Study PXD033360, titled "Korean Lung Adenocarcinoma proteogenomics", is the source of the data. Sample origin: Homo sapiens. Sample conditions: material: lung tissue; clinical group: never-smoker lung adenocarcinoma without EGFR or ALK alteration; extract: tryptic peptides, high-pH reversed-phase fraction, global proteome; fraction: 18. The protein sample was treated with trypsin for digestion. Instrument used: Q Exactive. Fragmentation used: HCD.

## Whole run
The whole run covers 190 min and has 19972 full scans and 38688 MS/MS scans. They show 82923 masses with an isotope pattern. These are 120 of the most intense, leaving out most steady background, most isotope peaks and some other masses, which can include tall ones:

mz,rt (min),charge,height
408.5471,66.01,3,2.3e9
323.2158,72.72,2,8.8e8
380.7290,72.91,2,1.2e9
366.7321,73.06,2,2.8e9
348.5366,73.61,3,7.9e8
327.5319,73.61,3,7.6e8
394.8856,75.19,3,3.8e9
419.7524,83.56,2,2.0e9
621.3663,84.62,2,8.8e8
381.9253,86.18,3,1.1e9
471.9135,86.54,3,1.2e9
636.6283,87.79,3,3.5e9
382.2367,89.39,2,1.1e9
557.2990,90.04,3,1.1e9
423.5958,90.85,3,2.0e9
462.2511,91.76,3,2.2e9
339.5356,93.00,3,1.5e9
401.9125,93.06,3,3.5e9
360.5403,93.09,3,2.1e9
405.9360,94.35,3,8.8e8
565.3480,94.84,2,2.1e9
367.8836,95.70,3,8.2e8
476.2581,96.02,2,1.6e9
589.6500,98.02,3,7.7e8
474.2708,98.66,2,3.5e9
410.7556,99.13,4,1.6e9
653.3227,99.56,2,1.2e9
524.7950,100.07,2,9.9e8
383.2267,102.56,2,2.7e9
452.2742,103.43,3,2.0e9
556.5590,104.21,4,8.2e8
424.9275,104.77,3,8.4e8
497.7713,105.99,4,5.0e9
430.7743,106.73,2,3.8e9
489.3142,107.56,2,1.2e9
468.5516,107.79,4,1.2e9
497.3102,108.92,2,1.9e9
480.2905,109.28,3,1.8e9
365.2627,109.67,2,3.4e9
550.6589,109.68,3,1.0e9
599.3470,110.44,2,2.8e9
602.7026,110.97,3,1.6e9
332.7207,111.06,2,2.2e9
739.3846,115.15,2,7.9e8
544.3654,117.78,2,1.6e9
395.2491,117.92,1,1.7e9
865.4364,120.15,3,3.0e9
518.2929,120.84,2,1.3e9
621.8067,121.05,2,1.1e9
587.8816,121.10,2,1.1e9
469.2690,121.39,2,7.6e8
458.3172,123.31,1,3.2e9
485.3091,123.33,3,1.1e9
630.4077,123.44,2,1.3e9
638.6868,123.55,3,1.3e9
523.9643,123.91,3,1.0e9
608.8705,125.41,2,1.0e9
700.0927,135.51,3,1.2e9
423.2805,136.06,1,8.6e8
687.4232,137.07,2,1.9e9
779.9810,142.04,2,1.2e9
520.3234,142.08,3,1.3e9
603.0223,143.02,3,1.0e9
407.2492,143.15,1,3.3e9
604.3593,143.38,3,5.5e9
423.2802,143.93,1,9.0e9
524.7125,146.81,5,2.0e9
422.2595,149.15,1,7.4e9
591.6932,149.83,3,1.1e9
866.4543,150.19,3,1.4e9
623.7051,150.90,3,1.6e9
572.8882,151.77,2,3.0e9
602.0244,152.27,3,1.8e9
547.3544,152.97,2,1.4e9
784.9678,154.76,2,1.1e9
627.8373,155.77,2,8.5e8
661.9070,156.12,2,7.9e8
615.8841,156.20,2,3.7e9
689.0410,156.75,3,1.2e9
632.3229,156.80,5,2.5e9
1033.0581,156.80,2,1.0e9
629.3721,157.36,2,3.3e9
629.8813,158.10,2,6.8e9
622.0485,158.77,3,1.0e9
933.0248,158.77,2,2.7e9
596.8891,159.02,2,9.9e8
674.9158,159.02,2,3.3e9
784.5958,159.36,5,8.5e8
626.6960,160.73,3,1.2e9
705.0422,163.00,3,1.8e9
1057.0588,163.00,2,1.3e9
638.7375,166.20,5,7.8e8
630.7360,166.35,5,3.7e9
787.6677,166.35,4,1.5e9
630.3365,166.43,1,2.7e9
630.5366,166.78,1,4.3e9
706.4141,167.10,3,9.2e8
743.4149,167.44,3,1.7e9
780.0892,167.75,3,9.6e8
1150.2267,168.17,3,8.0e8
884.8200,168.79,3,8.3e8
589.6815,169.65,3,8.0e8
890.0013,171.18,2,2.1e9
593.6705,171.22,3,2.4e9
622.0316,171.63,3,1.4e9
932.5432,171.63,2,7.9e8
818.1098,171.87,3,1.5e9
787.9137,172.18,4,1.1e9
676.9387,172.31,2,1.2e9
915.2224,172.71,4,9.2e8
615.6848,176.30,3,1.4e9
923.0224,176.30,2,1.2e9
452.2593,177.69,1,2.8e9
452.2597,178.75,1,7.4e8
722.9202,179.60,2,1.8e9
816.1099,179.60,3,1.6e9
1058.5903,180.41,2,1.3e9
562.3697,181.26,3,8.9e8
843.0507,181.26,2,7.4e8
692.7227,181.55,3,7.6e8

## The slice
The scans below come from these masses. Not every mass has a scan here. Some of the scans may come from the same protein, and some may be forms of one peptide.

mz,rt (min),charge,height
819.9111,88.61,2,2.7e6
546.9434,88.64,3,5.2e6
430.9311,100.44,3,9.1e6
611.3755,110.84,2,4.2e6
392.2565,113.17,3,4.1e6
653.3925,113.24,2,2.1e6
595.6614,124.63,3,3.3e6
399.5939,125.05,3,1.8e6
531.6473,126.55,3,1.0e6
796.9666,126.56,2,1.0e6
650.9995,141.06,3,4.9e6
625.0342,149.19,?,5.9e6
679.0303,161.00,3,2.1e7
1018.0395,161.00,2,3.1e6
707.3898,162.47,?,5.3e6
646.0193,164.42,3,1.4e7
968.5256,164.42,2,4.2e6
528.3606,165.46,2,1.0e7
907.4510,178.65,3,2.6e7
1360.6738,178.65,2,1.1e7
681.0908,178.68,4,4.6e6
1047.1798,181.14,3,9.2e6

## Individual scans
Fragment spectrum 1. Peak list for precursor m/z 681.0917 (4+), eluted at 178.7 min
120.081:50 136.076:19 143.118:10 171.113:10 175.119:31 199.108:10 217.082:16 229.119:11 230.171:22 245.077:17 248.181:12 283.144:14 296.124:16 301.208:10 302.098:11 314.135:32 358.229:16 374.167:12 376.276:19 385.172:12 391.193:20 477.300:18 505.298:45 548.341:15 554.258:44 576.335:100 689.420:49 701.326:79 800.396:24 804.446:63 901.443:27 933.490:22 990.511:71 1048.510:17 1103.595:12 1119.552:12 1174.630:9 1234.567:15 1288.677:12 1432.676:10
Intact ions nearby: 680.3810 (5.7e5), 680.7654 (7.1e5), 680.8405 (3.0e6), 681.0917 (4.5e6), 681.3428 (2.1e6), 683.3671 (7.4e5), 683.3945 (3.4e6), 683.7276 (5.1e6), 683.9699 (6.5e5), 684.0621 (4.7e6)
Candidate peptides:
1. [TMT6plex]-AGFALDEGIANPTDAFTVFYSER at M+1 - 99%
Protein: Aminoacylase-1 (ACY1, Q03154)
Assigned peaks: y1 (175.119) | y3 (391.193) | y4 (554.258) | y5 (701.326) | y6 (800.396) | y7 (901.443) | y8 (1048.510) | y9 (1119.552) | y10 (1234.567) | y12 (1432.676) | b1 (301.208) | b2 (358.229) | b3 (505.298) | b4 (576.335) | b5 (689.420) | b6 (804.446) | b7 (933.490) | b8 (990.511) | b9 (1103.595) | b10 (1174.630) | b11 (1288.677) | y3-NH3 (374.167) | a3 (477.300) | a4 (548.341) | int. GI-CO (143.118) | int. GI (171.113) | int. PT (199.108) | int. TD (217.082) | int. LD (229.119) | int. DE (245.077) | int. PTD-H2O (296.124) | int. DEG (302.098) | int. PTD (314.135) | int. PTDA (385.172) | F immonium (120.081) | Y immonium (136.076) | whole tag (230.171)

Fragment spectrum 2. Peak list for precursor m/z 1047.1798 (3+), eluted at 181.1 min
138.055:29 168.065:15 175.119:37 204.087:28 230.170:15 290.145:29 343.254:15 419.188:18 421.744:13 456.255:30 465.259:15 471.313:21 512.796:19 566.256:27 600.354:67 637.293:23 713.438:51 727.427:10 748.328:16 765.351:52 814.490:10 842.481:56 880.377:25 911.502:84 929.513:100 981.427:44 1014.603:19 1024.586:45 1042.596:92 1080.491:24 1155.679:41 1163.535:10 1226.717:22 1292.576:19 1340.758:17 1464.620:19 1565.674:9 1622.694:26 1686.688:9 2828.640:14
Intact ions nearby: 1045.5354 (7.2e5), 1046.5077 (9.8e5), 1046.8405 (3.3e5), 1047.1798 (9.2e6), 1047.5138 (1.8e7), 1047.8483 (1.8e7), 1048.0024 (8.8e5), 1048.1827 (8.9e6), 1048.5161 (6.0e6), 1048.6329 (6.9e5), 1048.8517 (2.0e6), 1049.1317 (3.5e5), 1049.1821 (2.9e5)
Candidate peptides:
1. [TMT6plex]-LQELESLIANLGTGDEM[Oxidation]VTDQAFEDR - 99%
Protein: Laminin subunit gamma-1 (LAMC1, P11047)
Assigned peaks: y1 (175.119) | y2 (290.145) | y3 (419.188) | y4 (566.256) | y5 (637.293) | y6 (765.351) | y7 (880.377) | y8 (981.427) | y9 (1080.491) | y15 (1686.688) | b1 (343.254) | b2 (471.313) | b3 (600.354) | b4 (713.438) | b5 (842.481) | b6 (929.513) | b7 (1042.596) | b8 (1155.679) | b9 (1226.717) | b10 (1340.758) | y6-NH3 (748.328) | y10-CH4SO (1163.535) | y11-CH4SO (1292.576) | y13-CH4SO (1464.620) | y14-CH4SO (1565.674) | y15-CH4SO (1622.694) | b6-H2O (911.502) | b7-H2O (1024.586) | a5 (814.490) | a7 (1014.603) | whole tag (230.170)

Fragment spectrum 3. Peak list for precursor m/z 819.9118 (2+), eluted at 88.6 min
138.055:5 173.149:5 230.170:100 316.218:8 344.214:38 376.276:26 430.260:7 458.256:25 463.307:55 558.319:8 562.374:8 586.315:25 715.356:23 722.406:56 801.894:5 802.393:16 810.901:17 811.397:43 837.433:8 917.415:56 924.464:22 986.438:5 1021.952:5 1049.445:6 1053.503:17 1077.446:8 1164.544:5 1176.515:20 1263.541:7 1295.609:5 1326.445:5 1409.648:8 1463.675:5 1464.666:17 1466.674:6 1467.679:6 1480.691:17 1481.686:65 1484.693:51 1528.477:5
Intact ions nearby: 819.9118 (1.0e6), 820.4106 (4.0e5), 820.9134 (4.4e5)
Candidate peptides:
1. [TMT6plex]-NNQESDC[Carbamidomethyl]VSK[TMT6plex] - 99%
Protein: Glycerol-3-phosphate phosphatase (PGP, A6NDG6)
Assigned peaks: y1 (376.276) | y2 (463.307) | y3 (562.374) | y4 (722.406) | y5 (837.433) | y6 (924.464) | y7 (1053.503) | y9 (1295.609) | b1 (344.214) | b2 (458.256) | b3 (586.315) | b4 (715.356) | b5 (802.393) | b6 (917.415) | b7 (1077.446) | b8 (1176.515) | b9 (1263.541) | y8-NH3 (1164.544) | a1 (316.218) | a2 (430.260) | a3 (558.319) | a7 (1049.445) | precursor-H2O++ (810.901) | precursor-NH3++ (811.397) | whole tag (230.170)

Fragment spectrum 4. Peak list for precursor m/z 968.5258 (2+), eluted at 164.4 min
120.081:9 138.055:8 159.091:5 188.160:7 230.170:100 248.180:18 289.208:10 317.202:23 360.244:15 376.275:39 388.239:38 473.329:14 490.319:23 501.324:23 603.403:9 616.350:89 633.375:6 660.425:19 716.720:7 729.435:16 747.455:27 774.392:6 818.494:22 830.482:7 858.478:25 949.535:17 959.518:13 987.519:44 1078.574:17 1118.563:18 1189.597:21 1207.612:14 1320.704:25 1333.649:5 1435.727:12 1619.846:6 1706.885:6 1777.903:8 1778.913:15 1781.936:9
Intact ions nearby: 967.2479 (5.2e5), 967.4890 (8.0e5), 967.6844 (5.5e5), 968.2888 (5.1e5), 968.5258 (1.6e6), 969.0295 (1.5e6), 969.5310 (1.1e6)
Candidate peptides:
1. [TMT6plex]-SAIDLEEMASGLNK[TMT6plex] - 99%
Protein: Signal recognition particle subunit SRP54 (SRP54, P61011)
Assigned peaks: y1 (376.275) | y2 (490.319) | y3 (603.403) | y4 (660.425) | y5 (747.455) | y6 (818.494) | y7 (949.535) | y8 (1078.574) | y9 (1207.612) | y10 (1320.704) | y11 (1435.727) | y13 (1619.846) | b1 (317.202) | b2 (388.239) | b3 (501.324) | b4 (616.350) | b5 (729.435) | b6 (858.478) | b7 (987.519) | b8 (1118.563) | b9 (1189.597) | b11 (1333.649) | a1 (289.208) | a2 (360.244) | a3 (473.329) | a6 (830.482) | precursor-H2O++ (959.518) | whole tag (230.170)

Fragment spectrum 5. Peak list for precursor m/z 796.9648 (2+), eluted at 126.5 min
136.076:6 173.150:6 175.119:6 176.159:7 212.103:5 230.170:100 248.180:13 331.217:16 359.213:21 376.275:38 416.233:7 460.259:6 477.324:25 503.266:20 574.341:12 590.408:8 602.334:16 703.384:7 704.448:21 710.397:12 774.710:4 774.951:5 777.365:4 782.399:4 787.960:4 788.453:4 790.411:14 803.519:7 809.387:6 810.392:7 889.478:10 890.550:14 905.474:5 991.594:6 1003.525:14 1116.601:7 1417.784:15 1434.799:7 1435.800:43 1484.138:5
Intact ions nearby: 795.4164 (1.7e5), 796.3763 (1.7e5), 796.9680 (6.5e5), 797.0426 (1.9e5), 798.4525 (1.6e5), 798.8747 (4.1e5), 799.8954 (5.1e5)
Candidate peptides:
1. [TMT6plex]-EGSVTSVNLTK[TMT6plex] - 99%
Protein: Aminoacylase-1 (ACY1, Q03154)
Assigned peaks: y1 (376.275) | y2 (477.324) | y3 (590.408) | y4 (704.448) | y5 (803.519) | y6 (890.550) | y7 (991.594) | b1 (359.213) | b2 (416.233) | b3 (503.266) | b4 (602.334) | b5 (703.384) | b6 (790.411) | b7 (889.478) | b8 (1003.525) | b9 (1116.601) | a1 (331.217) | a4 (574.341) | precursor-H2O++ (787.960) | precursor-NH3++ (788.453) | whole tag (230.170)

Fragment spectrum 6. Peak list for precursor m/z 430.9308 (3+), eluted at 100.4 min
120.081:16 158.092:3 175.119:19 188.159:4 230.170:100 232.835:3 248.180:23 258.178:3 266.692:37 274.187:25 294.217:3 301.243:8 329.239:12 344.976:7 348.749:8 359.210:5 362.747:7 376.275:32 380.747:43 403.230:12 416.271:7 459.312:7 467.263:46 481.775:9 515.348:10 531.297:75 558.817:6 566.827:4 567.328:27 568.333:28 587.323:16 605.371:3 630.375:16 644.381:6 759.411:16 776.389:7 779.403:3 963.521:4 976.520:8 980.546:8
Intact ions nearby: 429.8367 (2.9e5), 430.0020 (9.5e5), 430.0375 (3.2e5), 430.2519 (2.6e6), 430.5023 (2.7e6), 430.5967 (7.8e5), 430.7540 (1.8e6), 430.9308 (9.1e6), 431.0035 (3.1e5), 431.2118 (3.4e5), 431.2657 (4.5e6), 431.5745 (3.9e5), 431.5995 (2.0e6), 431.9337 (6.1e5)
Candidate peptides:
1. [TMT6plex]-VSDLDRK[TMT6plex] - 99%
Protein: Laminin subunit gamma-1 (LAMC1, P11047)
Assigned peaks: y1 (376.275) | y2++ (266.692) | y4++ (380.747) | y6++ (481.775) | b1 (329.239) | b2 (416.271) | b3 (531.297) | b4 (644.381) | b5 (759.411) | y2-NH3 (515.348) | y2-NH3++ (258.178) | y3-NH3 (630.375) | a1 (301.243) | whole tag (230.170)

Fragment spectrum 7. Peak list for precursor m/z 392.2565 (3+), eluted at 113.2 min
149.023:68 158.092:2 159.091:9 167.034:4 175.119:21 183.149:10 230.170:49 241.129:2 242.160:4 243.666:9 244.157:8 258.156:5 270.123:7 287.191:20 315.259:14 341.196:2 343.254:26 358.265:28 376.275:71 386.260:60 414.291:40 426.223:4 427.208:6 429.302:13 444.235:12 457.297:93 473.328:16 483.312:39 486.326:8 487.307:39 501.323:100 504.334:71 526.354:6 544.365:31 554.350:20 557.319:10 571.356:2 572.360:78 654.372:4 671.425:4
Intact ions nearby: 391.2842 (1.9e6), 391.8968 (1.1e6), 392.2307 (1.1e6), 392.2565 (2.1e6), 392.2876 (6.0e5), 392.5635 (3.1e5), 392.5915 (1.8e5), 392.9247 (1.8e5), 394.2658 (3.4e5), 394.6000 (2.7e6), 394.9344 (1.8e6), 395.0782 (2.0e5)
Candidate peptides:
1. [TMT6plex]-IASAVQK[TMT6plex] - 95%
Protein: Laminin subunit gamma-1 (LAMC1, P11047) (or a close relative)
Assigned peaks: y1 (376.275) | y2 (504.334) | b1 (343.254) | b2 (414.291) | b3 (501.323) | b4 (572.360) | b5 (671.425) | y1-H2O (358.265) | y2-H2O (486.326) | y2-NH3 (487.307) | y2-NH3++ (244.157) | b3-H2O (483.312) | b4-H2O (554.350) | a1 (315.259) | a3 (473.328) | a4 (544.365) | whole tag (230.170)

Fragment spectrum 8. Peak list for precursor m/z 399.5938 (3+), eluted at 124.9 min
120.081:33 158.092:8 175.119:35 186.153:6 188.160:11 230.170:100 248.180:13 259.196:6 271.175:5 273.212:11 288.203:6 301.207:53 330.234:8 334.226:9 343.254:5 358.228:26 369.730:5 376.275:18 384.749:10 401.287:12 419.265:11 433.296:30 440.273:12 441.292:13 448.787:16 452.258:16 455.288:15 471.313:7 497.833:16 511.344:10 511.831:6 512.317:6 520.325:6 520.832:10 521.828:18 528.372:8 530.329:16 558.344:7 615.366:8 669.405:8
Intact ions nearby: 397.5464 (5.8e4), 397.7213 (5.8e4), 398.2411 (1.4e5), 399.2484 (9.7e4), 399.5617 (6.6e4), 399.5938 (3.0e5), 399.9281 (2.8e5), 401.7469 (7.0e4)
Candidate peptides:
1. [TMT6plex]-APLRELLR - 99%
Protein: Scaffold protein ILK (ILK, Q13418)
Assigned peaks: y1 (175.119) | y2 (288.203) | y3 (401.287) | y4 (530.329) | y7++ (448.787) | b1 (301.207) | b3 (511.344) | b4++ (334.226) | b6++ (455.288) | b7++ (511.831) | y1-NH3 (158.092) | y2-NH3 (271.175) | y4-H2O (512.317) | y5-NH3 (669.405) | y7-NH3++ (440.273) | a1 (273.212) | whole tag (230.170)

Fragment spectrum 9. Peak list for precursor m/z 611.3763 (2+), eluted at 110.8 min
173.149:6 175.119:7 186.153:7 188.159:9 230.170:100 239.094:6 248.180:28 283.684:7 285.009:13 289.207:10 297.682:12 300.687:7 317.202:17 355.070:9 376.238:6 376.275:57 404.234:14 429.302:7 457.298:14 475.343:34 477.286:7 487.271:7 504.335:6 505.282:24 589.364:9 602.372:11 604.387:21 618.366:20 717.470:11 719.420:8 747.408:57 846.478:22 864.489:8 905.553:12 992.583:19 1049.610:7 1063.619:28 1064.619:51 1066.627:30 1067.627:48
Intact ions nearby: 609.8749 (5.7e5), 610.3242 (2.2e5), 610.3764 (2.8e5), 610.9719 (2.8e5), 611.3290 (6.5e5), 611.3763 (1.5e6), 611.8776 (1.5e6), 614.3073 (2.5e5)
Candidate peptides:
1. [TMT6plex]-SSTLEVK[TMT6plex] - 99%
Protein: Transcription initiation factor TFIID subunit 12 (TAF12, Q16514)
Assigned peaks: y1 (376.275) | y2 (475.343) | y3 (604.387) | y4 (717.470) | y6 (905.553) | b1 (317.202) | b2 (404.234) | b3 (505.282) | b4 (618.366) | b5 (747.408) | b6 (846.478) | b3-H2O (487.271) | a1 (289.207) | a2 (376.238) | a3 (477.286) | precursor-H2O++ (602.372) | whole tag (230.170)

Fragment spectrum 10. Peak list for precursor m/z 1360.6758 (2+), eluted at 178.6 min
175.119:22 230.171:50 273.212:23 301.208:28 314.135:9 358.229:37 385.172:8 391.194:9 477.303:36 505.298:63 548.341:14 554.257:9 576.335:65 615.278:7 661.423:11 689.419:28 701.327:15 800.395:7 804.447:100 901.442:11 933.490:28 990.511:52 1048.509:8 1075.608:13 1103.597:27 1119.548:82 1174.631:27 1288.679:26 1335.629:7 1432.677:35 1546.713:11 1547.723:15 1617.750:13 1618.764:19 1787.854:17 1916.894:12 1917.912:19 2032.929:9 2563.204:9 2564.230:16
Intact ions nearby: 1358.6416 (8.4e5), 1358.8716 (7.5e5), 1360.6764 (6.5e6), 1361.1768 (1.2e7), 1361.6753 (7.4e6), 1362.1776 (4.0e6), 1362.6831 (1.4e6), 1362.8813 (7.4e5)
Candidate peptides:
1. [TMT6plex]-AGFALDEGIANPTDAFTVFYSER - 99%
Protein: Aminoacylase-1 (ACY1, Q03154)
Assigned peaks: y1 (175.119) | y3 (391.194) | y4 (554.257) | y5 (701.327) | y6 (800.395) | y7 (901.442) | y8 (1048.509) | y9 (1119.548) | y11 (1335.629) | y12 (1432.677) | y13 (1546.713) | y14 (1617.750) | y16 (1787.854) | y17 (1916.894) | b1 (301.208) | b2 (358.229) | b3 (505.298) | b4 (576.335) | b5 (689.419) | b6 (804.447) | b7 (933.490) | b8 (990.511) | b9 (1103.597) | b10 (1174.631) | b11 (1288.679) | a1 (273.212) | a3 (477.303) | a4 (548.341) | a5 (661.423) | int. PTD (314.135) | int. PTDA (385.172) | whole tag (230.171) | y13 isotope (1547.723) | y14 isotope (1618.764) | y17 isotope (1917.912)

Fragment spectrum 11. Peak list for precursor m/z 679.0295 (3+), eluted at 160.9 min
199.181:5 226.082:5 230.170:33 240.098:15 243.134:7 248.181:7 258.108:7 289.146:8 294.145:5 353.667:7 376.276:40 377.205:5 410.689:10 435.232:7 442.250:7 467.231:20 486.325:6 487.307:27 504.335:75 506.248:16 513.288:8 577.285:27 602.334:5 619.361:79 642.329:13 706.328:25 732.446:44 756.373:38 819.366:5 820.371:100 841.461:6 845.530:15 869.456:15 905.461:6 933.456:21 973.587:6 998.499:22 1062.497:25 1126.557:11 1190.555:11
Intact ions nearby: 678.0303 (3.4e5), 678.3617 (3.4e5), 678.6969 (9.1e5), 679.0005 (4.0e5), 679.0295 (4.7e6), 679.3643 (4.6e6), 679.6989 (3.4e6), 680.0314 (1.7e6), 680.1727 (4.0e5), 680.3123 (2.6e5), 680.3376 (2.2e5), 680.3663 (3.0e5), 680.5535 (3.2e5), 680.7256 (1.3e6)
Candidate peptides:
1. [TMT6plex]-M[Oxidation]EAENLEQLIDQK[TMT6plex] - 99%
Protein: Laminin subunit gamma-1 (LAMC1, P11047)
Assigned peaks: y1 (376.276) | y2 (504.335) | y3 (619.361) | y4 (732.446) | y5 (845.530) | y6 (973.587) | b1 (377.205) | b2 (506.248) | b3 (577.285) | b4 (706.328) | b5 (820.371) | b6 (933.456) | b7 (1062.497) | b8 (1190.555) | y2-H2O (486.325) | y2-NH3 (487.307) | y3-NH3 (602.334) | b2-CH4SO (442.250) | b3-CH4SO (513.288) | b4-CH4SO (642.329) | b5-CH4SO (756.373) | b6-CH4SO (869.456) | b7-CH4SO (998.499) | b8-CH4SO (1126.557) | a6 (905.461) | int. EQ-H2O (240.098) | int. LE (243.134) | int. EQ (258.108) | whole tag (230.170)

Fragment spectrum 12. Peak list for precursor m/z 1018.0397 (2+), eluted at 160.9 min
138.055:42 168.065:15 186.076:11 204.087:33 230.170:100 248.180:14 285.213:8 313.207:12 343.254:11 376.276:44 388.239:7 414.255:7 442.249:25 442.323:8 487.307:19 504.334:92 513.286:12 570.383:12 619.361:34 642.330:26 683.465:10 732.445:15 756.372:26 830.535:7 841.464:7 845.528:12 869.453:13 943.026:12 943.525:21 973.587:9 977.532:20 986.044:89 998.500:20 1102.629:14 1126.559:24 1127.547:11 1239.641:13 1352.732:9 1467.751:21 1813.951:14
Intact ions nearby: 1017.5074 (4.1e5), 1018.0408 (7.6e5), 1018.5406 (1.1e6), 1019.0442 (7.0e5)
Same neutral mass as scan 11, at another charge and at about the same time. Recurring here: scan 11's y1, y2, y3, y4, y5 and y6.
Candidate peptides:
1. [TMT6plex]-M[Oxidation]EAENLEQLIDQK[TMT6plex] - 99%
Protein: Laminin subunit gamma-1 (LAMC1, P11047)
Assigned peaks: y1 (376.276) | y2 (504.334) | y3 (619.361) | y4 (732.445) | y5 (845.528) | y6 (973.587) | y7 (1102.629) | b2-CH4SO (442.249) | b3-CH4SO (513.286) | b4-CH4SO (642.330) | b5-CH4SO (756.372) | b6-CH4SO (869.453) | b7-CH4SO (998.500) | b8-CH4SO (1126.559) | b9-CH4SO (1239.641) | b10-CH4SO (1352.732) | b11-CH4SO (1467.751) | precursor-CH4SO++ (986.044) | whole tag (230.170)

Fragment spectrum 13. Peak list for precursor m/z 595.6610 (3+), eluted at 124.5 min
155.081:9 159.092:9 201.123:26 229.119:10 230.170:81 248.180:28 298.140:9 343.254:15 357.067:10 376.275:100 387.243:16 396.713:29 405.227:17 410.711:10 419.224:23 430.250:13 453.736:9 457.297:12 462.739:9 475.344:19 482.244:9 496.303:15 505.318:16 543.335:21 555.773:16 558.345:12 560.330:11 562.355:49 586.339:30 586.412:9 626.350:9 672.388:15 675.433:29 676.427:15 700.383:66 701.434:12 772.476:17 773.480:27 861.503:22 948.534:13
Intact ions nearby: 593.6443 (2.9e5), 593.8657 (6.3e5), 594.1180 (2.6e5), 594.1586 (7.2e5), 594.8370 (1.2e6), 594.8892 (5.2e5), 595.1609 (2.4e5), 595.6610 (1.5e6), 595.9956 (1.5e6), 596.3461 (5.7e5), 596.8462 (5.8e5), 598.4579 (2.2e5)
Candidate peptides:
1. [TMT6plex]-LNENHSGELWK[TMT6plex] - 99%
Protein: Scaffold protein ILK (ILK, Q13418)
Assigned peaks: y1 (376.275) | y2 (562.355) | y3 (675.433) | y5 (861.503) | y6 (948.534) | b1 (343.254) | b2 (457.297) | b3 (586.339) | b4 (700.383) | b5++ (419.224) | b6++ (462.739) | b8++ (555.773) | b5-NH3++ (410.711) | b6-H2O++ (453.736) | b7-H2O++ (482.244) | a3 (558.345) | a4 (672.388) | W immonium (159.092) | whole tag (230.170)

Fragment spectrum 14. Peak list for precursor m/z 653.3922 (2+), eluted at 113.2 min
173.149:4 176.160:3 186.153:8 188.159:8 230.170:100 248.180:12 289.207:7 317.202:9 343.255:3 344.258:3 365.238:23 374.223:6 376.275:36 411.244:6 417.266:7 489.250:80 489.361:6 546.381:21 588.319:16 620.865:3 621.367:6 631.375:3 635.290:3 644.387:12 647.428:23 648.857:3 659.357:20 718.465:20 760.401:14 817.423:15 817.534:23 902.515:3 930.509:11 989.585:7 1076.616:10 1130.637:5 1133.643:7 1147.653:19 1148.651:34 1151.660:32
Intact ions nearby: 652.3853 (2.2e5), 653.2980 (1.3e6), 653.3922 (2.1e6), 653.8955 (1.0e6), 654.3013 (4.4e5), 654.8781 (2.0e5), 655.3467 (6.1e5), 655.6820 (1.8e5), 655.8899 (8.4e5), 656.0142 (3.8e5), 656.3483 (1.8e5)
Candidate peptides:
1. [TMT6plex]-SGDVATGLK[TMT6plex] - 99%
Protein: Tetratricopeptide repeat protein 27 (TTC27, Q6P3X3)
Assigned peaks: y1 (376.275) | y2 (489.361) | y3 (546.381) | y4 (647.428) | y5 (718.465) | y6 (817.534) | y8 (989.585) | b1 (317.202) | b2 (374.223) | b3 (489.250) | b4 (588.319) | b5 (659.357) | b6 (760.401) | b7 (817.423) | b8 (930.509) | a1 (289.207) | a8 (902.515) | precursor-H2O++ (644.387) | whole tag (230.170)

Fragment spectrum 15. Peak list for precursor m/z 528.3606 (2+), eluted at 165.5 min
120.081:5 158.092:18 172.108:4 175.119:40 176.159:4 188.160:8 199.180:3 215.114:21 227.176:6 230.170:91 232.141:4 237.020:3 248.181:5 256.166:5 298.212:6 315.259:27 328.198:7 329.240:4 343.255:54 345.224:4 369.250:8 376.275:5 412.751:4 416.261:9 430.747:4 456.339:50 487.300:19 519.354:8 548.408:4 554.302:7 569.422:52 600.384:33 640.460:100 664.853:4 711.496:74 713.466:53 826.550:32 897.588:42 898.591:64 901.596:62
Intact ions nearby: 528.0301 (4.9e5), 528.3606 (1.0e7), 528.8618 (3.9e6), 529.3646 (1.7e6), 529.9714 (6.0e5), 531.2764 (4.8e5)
Candidate peptides:
1. [TMT6plex]-LLLAALGR - 99%
Protein: DNA-directed RNA polymerase II subunit RPB2 (POLR2B, P30876)
Assigned peaks: y1 (175.119) | y2 (232.141) | y3 (345.224) | y4 (416.261) | y5 (487.300) | y6 (600.384) | y7 (713.466) | b1 (343.255) | b2 (456.339) | b3 (569.422) | b4 (640.460) | b5 (711.496) | y1-NH3 (158.092) | y2-NH3 (215.114) | y3-NH3 (328.198) | a1 (315.259) | precursor-H2O++ (519.354) | int. LL-CO (199.180) | int. LL (227.176) | int. LAA (256.166) | int. LLA (298.212) | int. LLAA (369.250) | whole tag (230.170)

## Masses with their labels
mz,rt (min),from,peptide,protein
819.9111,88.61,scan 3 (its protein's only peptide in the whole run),[TMT6plex]-NNQESDC[Carbamidomethyl]VSK[TMT6plex],PGP (rests on one peptide)
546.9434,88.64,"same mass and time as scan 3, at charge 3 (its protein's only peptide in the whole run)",[TMT6plex]-NNQESDC[Carbamidomethyl]VSK[TMT6plex],PGP (rests on one peptide)
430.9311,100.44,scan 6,[TMT6plex]-VSDLDRK[TMT6plex],LAMC1
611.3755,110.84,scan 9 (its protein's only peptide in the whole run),[TMT6plex]-SSTLEVK[TMT6plex],TAF12 (rests on one peptide)
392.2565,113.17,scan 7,[TMT6plex]-IASAVQK[TMT6plex],LAMC1 (or a close relative)
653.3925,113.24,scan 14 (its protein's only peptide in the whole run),[TMT6plex]-SGDVATGLK[TMT6plex],TTC27 (rests on one peptide)
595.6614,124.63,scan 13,[TMT6plex]-LNENHSGELWK[TMT6plex],ILK
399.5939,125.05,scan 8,[TMT6plex]-APLRELLR,ILK
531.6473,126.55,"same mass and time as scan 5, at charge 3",[TMT6plex]-EGSVTSVNLTK[TMT6plex],ACY1
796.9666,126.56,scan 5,[TMT6plex]-EGSVTSVNLTK[TMT6plex],ACY1
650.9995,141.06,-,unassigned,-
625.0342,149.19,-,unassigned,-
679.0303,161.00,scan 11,[TMT6plex]-M[Oxidation]EAENLEQLIDQK[TMT6plex],LAMC1
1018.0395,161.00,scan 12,[TMT6plex]-M[Oxidation]EAENLEQLIDQK[TMT6plex],LAMC1
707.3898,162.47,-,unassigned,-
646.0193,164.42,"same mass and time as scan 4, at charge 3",[TMT6plex]-SAIDLEEMASGLNK[TMT6plex],SRP54
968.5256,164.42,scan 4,[TMT6plex]-SAIDLEEMASGLNK[TMT6plex],SRP54
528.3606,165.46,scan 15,[TMT6plex]-LLLAALGR,POLR2B
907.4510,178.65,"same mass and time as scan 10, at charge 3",[TMT6plex]-AGFALDEGIANPTDAFTVFYSER,ACY1
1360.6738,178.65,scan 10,[TMT6plex]-AGFALDEGIANPTDAFTVFYSER,ACY1
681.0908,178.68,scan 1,[TMT6plex]-AGFALDEGIANPTDAFTVFYSER at M+1,ACY1
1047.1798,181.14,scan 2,[TMT6plex]-LQELESLIANLGTGDEM[Oxidation]VTDQAFEDR,LAMC1

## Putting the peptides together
- Scans 1, 5 and 10: 2 peptides of Aminoacylase-1 (ACY1, Q03154). These scans cover residues 169-191 and 245-255 of its 408 residues.
- Scans 2, 6, 7, 11 and 12: 4 peptides of Laminin subunit gamma-1 (LAMC1, P11047). These scans cover residues 1049-1074, 1291-1303, 1432-1438 and 1551-1557 of its 1609 residues. 1 of the peptides could also come from a close relative.
- Scans 8 and 13: 2 peptides of Scaffold protein ILK (ILK, Q13418). These scans cover residues 142-149 and 199-209 of its 452 residues.